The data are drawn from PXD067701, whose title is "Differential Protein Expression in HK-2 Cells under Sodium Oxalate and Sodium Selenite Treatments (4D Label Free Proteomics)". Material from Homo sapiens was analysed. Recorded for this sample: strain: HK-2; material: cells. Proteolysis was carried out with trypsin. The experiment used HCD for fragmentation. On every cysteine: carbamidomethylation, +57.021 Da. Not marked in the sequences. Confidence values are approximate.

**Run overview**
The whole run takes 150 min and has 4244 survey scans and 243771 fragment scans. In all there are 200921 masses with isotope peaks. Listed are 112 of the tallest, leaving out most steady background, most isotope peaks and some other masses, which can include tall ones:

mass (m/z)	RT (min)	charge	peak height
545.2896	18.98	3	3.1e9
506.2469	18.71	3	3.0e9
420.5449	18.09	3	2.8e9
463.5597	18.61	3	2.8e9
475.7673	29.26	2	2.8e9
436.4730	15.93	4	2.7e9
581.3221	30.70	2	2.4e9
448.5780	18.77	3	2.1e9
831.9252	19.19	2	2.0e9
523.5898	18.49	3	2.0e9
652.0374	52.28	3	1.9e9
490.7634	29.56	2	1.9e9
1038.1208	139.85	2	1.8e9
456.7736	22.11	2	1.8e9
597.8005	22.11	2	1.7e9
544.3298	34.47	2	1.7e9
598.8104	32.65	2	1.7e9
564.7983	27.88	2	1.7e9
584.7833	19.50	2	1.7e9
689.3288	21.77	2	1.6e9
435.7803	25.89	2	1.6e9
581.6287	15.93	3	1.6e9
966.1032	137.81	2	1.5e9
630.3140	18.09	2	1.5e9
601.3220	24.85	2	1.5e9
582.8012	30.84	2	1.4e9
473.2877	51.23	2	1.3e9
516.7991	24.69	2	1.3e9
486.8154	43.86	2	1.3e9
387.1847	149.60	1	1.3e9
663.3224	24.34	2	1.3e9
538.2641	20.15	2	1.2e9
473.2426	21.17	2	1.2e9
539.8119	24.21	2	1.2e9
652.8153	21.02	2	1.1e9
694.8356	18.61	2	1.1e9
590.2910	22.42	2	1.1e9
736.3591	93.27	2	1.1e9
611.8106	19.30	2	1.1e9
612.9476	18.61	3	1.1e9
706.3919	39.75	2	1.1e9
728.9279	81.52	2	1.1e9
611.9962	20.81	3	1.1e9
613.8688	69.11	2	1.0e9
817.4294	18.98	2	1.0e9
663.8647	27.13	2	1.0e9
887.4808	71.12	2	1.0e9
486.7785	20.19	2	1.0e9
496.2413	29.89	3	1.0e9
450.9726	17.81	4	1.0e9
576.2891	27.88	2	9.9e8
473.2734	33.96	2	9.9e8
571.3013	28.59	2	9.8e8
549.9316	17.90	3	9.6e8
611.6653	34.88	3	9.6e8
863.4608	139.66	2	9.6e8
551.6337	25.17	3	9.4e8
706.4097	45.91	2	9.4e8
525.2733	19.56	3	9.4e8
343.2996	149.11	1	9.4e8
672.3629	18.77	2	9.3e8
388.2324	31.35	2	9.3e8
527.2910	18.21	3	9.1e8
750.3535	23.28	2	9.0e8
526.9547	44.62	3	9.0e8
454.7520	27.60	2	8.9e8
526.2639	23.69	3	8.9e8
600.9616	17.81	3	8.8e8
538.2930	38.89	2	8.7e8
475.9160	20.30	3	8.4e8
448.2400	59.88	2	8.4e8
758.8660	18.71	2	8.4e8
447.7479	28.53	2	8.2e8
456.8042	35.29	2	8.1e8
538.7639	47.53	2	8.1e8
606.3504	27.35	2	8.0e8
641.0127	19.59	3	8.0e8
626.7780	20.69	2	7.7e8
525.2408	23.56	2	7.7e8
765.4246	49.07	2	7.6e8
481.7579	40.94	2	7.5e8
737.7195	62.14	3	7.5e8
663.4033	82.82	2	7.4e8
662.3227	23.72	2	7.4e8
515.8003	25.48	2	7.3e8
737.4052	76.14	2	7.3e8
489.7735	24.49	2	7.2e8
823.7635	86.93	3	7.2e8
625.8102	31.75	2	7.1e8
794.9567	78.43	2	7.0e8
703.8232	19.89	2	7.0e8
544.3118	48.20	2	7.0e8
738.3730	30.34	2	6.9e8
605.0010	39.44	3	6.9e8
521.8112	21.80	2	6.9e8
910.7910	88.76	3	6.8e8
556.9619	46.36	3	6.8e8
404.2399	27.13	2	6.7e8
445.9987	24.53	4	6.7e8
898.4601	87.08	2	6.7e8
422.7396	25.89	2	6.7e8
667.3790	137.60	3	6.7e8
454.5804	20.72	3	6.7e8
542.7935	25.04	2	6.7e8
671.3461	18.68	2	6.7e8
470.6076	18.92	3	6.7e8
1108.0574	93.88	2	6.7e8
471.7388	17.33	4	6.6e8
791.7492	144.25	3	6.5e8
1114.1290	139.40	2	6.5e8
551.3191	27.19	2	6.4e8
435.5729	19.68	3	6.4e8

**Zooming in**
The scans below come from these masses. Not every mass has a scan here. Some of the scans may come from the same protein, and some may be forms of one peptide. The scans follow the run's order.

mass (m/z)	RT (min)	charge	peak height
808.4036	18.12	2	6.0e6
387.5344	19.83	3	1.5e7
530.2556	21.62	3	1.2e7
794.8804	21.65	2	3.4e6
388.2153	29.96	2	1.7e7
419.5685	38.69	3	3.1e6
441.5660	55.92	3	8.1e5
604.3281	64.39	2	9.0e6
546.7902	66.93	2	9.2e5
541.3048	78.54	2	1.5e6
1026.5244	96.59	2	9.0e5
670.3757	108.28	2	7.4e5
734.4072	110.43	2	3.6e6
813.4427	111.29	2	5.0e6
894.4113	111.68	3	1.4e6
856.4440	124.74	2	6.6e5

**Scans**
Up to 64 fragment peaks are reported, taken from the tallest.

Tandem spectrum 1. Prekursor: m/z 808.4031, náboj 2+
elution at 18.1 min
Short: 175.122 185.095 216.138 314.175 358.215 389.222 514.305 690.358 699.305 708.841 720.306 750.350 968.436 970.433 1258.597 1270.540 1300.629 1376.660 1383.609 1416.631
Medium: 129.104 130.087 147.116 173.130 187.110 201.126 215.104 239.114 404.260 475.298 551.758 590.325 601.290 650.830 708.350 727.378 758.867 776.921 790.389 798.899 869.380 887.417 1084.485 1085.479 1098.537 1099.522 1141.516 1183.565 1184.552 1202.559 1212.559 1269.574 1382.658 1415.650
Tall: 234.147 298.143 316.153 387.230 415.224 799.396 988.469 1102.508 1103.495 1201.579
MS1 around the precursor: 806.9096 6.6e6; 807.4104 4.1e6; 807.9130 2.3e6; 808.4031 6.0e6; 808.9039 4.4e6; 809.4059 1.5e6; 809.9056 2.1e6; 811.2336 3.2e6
Identified fragments:
316.15 → b3
1102.51 → y10
1201.58 → y11
415.22 → b4
234.15 → y2
387.23 → y4-NH3
799.40 → precursor-H2O++
988.47 → y9
298.14 → b3-H2O
129.10 → y1-H2O
887.42 → y8
758.87 → y14++
201.13 → b2
727.38 → y7
708.35 → y13++
173.13 → a2
475.30 → y5
147.12 → y1
650.83 → y12++
1085.48 → y10-NH3
601.29 → y11++
1382.66 → b13
590.33 → y6
551.76 → y10++
187.11 → int. DV-CO
1141.52 → b10
1269.57 → b12
404.26 → y4
1084.49 → y10-H2O
130.09 → y1-NH3
1212.56 → b11
1183.57 → y11-H2O
1184.55 → y11-NH3
215.10 → int. DV
750.35 → y14-NH3++
216.14 → y2-H2O
1300.63 → y12
314.18 → int. DVV
Rank 1: VTDVVNTCHDAGISK (0.99)
Source protein: RNA-splicing ligase RtcB homolog (RTCB, Q9Y3I0)

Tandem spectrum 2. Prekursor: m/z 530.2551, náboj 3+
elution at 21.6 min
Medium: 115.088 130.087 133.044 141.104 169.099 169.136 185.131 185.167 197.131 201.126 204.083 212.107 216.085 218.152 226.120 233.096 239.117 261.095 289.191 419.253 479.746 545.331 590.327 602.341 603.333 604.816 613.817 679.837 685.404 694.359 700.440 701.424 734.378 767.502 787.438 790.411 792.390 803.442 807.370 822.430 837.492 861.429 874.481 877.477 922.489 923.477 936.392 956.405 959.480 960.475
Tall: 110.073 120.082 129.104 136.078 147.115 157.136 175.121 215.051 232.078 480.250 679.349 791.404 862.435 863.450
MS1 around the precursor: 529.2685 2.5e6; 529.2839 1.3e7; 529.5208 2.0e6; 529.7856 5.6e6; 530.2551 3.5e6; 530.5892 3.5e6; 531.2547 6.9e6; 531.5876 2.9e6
Identified fragments:
129.10 → y1-H2O
147.12 → y1
232.08 → b2
110.07 → imm(H)
679.35 → y12++
218.15 → y2
130.09 → y1-NH3
204.08 → a2
289.19 → y3
201.13 → y2-NH3
700.44 → y7
613.82 → y11++
419.25 → y8++
837.49 → y8
133.04 → imm(C(cam))
604.82 → y11-H2O++
Rank 1: ACMEEMHQVAIAAK (0.99)
Source protein: Nuclear pore complex protein Nup85 (NUP85, Q9BW27)

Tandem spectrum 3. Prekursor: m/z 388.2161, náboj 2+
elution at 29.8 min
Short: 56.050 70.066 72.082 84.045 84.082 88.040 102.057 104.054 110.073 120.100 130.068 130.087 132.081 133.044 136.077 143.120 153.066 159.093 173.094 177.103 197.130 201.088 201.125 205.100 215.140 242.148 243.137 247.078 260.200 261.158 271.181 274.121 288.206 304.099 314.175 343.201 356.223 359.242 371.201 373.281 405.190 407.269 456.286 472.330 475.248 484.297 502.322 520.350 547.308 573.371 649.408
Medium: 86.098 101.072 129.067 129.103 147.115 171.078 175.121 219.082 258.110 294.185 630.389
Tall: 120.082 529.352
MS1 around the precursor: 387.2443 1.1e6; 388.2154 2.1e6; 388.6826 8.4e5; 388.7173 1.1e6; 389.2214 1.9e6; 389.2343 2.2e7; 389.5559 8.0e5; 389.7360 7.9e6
Identified fragments:
529.35 → y5
86.10 → imm(L/I)
219.08 → a2
175.12 → y1
359.24 → y3
304.10 → b3
104.05 → imm(M)
247.08 → b2
88.04 → a1
288.21 → y2
472.33 → y4
271.18 → y2-NH3
Rank 1: DMGIAIR (0.95)
Source protein: RNA-splicing ligase RtcB homolog (RTCB, Q9Y3I0)

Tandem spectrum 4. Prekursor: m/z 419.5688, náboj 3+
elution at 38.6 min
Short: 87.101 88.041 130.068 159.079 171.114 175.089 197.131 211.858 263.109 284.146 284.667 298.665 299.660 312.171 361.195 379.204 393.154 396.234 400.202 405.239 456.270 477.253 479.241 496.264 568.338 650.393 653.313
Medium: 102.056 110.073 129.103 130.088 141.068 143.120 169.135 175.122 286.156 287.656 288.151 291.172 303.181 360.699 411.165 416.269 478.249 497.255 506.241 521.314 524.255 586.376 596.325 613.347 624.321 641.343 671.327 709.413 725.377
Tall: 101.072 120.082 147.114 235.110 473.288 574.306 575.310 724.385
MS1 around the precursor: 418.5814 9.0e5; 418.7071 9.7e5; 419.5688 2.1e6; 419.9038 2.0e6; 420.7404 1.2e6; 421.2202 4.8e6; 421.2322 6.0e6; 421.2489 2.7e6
Identified fragments:
120.08 → imm(F)
473.29 → y4
101.07 → imm(Q)
175.12 → y1
524.26 → b5
671.33 → b6
303.18 → y2
110.07 → imm(H)
102.06 → a1
506.24 → b5-H2O
586.38 → y5
411.17 → b4
286.16 → y2-NH3
416.27 → y3
653.31 → b6-H2O
393.15 → b4-H2O
456.27 → y4-NH3
Rank 1: ESHGIFLGLQR (0.99)
Source protein: Nuclear pore complex protein Nup85 (NUP85, Q9BW27)

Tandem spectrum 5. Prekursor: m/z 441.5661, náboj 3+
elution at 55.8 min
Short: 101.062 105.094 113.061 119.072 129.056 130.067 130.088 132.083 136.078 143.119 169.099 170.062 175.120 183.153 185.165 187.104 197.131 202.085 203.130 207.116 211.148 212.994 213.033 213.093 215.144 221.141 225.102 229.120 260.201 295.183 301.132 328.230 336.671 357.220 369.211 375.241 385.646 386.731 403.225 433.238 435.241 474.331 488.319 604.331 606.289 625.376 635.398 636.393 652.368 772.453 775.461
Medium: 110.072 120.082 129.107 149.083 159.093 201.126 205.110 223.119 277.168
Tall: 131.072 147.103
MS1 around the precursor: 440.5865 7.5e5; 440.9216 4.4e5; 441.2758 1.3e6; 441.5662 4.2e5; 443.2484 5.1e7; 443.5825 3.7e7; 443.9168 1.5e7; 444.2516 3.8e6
Identified fragments:
120.08 → imm(F)
159.09 → imm(W)
110.07 → imm(H)
386.73 → y6++
488.32 → y4
635.40 → y5
175.12 → y1
375.24 → y3
136.08 → imm(Y)
772.45 → y6
202.09 → b2
357.22 → y3-H2O
Rank 1: SNWYHFLVTR (0.85); alternatively none of these (0.15)
Source protein: Nuclear pore complex protein Nup85 (NUP85, Q9BW27)

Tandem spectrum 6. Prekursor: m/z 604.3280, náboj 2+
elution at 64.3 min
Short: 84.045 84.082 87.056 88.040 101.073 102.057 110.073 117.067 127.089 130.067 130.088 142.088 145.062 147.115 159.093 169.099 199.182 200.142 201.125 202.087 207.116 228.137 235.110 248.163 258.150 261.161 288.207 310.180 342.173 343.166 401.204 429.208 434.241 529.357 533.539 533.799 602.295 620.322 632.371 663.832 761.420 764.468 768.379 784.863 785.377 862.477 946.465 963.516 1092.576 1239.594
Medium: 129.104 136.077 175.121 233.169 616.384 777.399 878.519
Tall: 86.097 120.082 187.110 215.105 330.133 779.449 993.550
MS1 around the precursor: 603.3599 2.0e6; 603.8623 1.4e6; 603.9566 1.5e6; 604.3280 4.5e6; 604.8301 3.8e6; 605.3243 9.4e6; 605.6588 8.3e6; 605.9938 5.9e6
Identified fragments:
187.11 → a2
779.45 → y6
86.10 → imm(L/I)
330.13 → b3
993.55 → y8
215.11 → b2
616.38 → y5
878.52 → y7
175.12 → y1
136.08 → imm(Y)
101.07 → imm(Q)
84.05 → imm(Q-NH3)
529.36 → y4
288.21 → y2
88.04 → a1
Rank 1: DVDVYSQILR (0.99)
Source protein: Nuclear pore complex protein Nup85 (NUP85, Q9BW27)

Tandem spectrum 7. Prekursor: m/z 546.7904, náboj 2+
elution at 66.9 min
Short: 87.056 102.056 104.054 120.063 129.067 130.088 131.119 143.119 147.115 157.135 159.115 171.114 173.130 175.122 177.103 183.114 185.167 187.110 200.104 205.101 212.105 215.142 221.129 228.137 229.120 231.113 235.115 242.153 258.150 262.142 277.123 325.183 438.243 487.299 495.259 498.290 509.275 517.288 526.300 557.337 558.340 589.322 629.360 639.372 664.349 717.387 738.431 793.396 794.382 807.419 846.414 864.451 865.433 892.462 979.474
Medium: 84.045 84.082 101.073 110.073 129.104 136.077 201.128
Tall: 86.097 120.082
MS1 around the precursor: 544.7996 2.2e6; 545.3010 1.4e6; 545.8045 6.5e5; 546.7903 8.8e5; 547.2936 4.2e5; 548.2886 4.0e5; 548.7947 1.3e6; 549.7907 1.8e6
Identified fragments:
86.10 → imm(L/I)
120.08 → imm(F)
129.10 → y1-H2O
201.13 → a2
101.07 → imm(Q)
84.08 → imm(K-NH3)
84.05 → imm(Q-NH3)
864.45 → y7
147.12 → y1
229.12 → b2
979.47 → y8
262.14 → y2
130.09 → y1-NH3
589.32 → y5
717.39 → y6
Rank 1: LDFQDVLDK (0.90)
Source protein: RNA-splicing ligase RtcB homolog (RTCB, Q9Y3I0)

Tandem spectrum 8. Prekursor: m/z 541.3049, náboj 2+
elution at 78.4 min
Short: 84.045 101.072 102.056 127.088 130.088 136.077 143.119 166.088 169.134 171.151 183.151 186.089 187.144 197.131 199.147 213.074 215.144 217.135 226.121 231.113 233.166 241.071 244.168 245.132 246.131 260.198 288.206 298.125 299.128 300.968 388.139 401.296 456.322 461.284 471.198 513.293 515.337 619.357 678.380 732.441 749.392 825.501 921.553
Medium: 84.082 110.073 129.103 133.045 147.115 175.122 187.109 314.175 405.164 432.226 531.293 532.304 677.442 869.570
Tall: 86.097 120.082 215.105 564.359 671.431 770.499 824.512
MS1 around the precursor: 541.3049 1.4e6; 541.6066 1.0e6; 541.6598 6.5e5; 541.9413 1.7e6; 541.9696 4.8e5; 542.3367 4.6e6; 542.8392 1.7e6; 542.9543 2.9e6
Identified fragments:
86.10 → imm(L/I)
120.08 → imm(F)
564.36 → y4
824.51 → y6
175.12 → y1
133.05 → a1
677.44 → y5
405.16 → b3
532.30 → precursor-H2O++
136.08 → imm(Y)
921.55 → y7
461.28 → y7++
401.30 → y3
288.21 → y2
Rank 1: CPFIYIIR (0.99)
Source protein: Nuclear pore complex protein Nup85 (NUP85, Q9BW27)

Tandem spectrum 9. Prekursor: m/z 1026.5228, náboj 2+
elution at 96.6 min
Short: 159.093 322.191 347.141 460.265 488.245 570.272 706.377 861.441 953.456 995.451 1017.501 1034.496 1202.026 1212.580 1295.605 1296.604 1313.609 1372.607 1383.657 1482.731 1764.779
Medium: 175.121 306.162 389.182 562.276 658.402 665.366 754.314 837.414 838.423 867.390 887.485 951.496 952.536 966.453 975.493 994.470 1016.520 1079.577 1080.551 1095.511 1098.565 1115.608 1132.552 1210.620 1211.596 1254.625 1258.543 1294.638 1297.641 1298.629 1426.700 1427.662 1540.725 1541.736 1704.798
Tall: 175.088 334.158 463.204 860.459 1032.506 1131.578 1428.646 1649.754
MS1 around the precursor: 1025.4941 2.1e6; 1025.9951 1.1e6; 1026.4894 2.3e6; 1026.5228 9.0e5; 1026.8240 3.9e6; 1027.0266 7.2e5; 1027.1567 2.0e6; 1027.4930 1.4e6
Identified fragments:
951.50 → y8
1098.57 → y9
1254.63 → y11
1080.55 → y9-H2O
1383.66 → y12
570.27 → b5
1017.50 → precursor-H2O++
1482.73 → y13
Rank 1: VPNMQVEGVFYVNDALEK (0.45); alternatively PSPIYISSYSSPAREQNR (0.15); alternatively none of these (0.40)
Source protein: RNA-splicing ligase RtcB homolog (RTCB, Q9Y3I0), if the peptide is right

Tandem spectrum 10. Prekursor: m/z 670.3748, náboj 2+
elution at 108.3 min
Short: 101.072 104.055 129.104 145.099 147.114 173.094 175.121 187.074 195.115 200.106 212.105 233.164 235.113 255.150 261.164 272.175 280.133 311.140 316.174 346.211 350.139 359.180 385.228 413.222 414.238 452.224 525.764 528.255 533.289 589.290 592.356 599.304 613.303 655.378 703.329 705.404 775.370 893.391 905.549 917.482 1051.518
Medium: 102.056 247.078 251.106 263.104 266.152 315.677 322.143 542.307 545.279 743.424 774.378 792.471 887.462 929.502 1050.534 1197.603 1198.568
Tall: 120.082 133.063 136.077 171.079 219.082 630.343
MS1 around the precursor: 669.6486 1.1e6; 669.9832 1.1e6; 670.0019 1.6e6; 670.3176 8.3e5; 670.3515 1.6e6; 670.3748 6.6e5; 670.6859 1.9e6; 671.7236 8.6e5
Identified fragments:
120.08 → imm(F)
792.47 → y7
101.07 → imm(Q)
129.10 → y1-H2O
173.09 → b2
346.21 → y3
905.55 → y8
592.36 → y5
145.10 → a2
147.11 → y1
Rank 1: ATFDLSLFVAQK (0.65); alternatively none of these (0.35)
Source protein: Mitochondrial import receptor subunit TOM22 homolog (TOMM22, Q9NS69), if the peptide is right

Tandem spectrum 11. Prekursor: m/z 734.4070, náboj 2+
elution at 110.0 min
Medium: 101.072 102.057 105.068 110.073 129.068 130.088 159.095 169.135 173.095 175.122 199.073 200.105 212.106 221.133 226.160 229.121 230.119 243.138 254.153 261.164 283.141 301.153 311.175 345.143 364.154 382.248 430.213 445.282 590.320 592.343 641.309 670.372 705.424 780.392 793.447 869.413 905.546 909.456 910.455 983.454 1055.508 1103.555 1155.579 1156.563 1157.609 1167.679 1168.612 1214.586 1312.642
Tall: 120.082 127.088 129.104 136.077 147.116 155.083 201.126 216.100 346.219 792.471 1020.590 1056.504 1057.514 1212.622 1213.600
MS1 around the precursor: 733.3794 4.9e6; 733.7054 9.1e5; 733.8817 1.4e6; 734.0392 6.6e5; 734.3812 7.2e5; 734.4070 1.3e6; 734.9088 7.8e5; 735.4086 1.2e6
Identified fragments:
120.08 → imm(F)
129.10 → y1-H2O
1020.59 → y9
792.47 → y7
147.12 → y1
905.55 → y8
200.11 → b3
592.34 → y5
129.07 → b2
445.28 → y4
670.37 → y12++
705.42 → y6
301.15 → b4
364.15 → int. TFD
283.14 → b4-H2O
101.07 → a2
130.09 → y1-NH3
430.21 → b5-H2O
Rank 1: AGATFDLSLFVAQK (0.99)
Source protein: Mitochondrial import receptor subunit TOM22 homolog (TOMM22, Q9NS69)

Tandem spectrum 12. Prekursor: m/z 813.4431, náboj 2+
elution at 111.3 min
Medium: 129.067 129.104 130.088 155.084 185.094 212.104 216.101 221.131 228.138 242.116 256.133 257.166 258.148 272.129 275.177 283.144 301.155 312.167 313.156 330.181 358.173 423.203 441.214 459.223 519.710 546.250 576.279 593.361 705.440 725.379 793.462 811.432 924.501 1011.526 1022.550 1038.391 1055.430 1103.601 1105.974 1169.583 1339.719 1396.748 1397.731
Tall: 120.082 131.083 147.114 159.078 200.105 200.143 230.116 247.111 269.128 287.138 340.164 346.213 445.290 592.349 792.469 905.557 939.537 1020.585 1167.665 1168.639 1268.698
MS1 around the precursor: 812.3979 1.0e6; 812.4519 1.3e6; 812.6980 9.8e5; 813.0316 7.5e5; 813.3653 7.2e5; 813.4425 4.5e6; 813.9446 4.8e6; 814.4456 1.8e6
Against scan 11, this peptide measures about 158.07 Da heavier. Shared peaks include scan 11's y1, y5, y6, y7, y8 and y9. Shifted by that mass: scan 11's b2 to 287.14 (b4 here), b3 to 358.17 (b5 here), b4 to 459.22 (b6 here).
Identified fragments:
159.08 → b2
1020.59 → y9
1167.67 → y10
346.21 → y3
1268.70 → y11
792.47 → y7
120.08 → imm(F)
592.35 → y5
269.13 → b4-H2O
287.14 → b4
905.56 → y8
230.12 → b3
131.08 → a2
147.11 → y1
200.11 → int. AQ
340.16 → b5-H2O
358.17 → b5
330.18 → a5
705.44 → y6
441.21 → b6-H2O
258.15 → y2-NH3
212.10 → b3-H2O
275.18 → y2
1396.75 → y13
129.10 → y1-H2O
301.16 → int. AGAT
129.07 → int. AG
459.22 → b6
1339.72 → y12
257.17 → y2-H2O
130.09 → y1-NH3
Rank 1: SAAGATFDLSLFVAQK (0.99)
Source protein: Mitochondrial import receptor subunit TOM22 homolog (TOMM22, Q9NS69)

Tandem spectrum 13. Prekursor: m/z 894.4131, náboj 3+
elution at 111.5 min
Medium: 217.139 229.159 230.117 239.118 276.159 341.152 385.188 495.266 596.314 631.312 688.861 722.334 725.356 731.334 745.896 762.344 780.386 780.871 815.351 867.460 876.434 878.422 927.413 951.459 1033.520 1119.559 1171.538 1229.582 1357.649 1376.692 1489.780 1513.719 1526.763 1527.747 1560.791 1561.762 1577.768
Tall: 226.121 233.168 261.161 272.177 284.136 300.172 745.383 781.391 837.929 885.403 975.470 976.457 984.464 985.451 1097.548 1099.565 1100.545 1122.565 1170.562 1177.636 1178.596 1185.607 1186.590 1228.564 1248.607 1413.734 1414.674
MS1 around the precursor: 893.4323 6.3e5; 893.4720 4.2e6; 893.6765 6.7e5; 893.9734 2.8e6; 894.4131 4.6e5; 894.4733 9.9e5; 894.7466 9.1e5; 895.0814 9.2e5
Identified fragments:
1414.67 → y12
885.40 → y7
984.46 → y8
1097.55 → y9
261.16 → y2
226.12 → b2-NH3
927.41 → b7
1357.65 → y11
725.36 → y6
596.31 → y5
495.27 → y4
Rank 1: KNQMYFDWGPGEMLVCETSFNK (0.90)
Source protein: Nuclear pore complex protein Nup85 (NUP85, Q9BW27)

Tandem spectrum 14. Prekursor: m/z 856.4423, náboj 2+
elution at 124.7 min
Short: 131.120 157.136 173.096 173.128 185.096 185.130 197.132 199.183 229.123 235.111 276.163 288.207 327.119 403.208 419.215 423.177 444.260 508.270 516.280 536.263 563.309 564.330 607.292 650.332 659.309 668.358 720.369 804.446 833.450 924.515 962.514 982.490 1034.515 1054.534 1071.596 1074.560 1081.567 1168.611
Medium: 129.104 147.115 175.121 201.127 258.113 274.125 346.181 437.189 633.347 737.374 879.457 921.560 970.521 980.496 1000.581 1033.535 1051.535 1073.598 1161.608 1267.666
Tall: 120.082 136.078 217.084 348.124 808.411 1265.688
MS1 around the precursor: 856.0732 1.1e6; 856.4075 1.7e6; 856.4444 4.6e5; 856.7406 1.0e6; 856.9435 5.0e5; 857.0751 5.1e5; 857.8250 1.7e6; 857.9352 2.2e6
Against scan 8, this peptide measures about 630.27 Da heavier. Shared peaks include scan 8's y1, y2 and y7.
Identified fragments:
1265.69 → y10
217.08 → b2
348.12 → b3
136.08 → imm(Y)
120.08 → imm(F)
921.56 → y7
633.35 → y10++
175.12 → y1
1168.61 → y9
288.21 → y2
Rank 1: SEMVPSCPFIYIIR (0.99)
Source protein: Nuclear pore complex protein Nup85 (NUP85, Q9BW27)

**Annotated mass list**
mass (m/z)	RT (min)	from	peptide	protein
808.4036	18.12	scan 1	VTDVVNTCHDAGISK	RTCB
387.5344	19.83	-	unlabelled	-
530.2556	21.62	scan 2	ACMEEMHQVAIAAK	NUP85
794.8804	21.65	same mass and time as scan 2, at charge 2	ACMEEMHQVAIAAK	NUP85
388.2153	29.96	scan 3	DMGIAIR	RTCB
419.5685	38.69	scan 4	ESHGIFLGLQR	NUP85
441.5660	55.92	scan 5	SNWYHFLVTR	NUP85
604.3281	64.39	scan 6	DVDVYSQILR	NUP85
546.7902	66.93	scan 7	LDFQDVLDK	RTCB
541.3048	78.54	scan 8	CPFIYIIR	NUP85
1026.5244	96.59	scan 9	VPNMQVEGVFYVNDALEK (only a guess)	RTCB, if the peptide is right
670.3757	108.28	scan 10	ATFDLSLFVAQK (uncertain)	TOMM22, if the peptide is right
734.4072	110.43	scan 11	AGATFDLSLFVAQK	TOMM22
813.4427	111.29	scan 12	SAAGATFDLSLFVAQK	TOMM22
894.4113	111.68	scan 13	KNQMYFDWGPGEMLVCETSFNK	NUP85
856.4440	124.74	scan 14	SEMVPSCPFIYIIR	NUP85

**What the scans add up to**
- Scans 1, 3 and 7: 3 peptides of RNA-splicing ligase RtcB homolog (RTCB, Q9Y3I0). These scans cover residues 443-451, 454-460 and 478-492 of its 505 residues. Scan 9 may belong here too.
- Scans 2, 4, 5, 6, 8, 13 and 14: 7 peptides of Nuclear pore complex protein Nup85 (NUP85, Q9BW27). These scans cover residues 20-41, 45-58, 60-69, 74-84, 111-124 and 302-311 of its 656 residues.
- Scans 11 and 12: 2 peptides of Mitochondrial import receptor subunit TOM22 homolog (TOMM22, Q9NS69). These scans cover residues 61-76 of its 142 residues. Scan 10 may belong here too.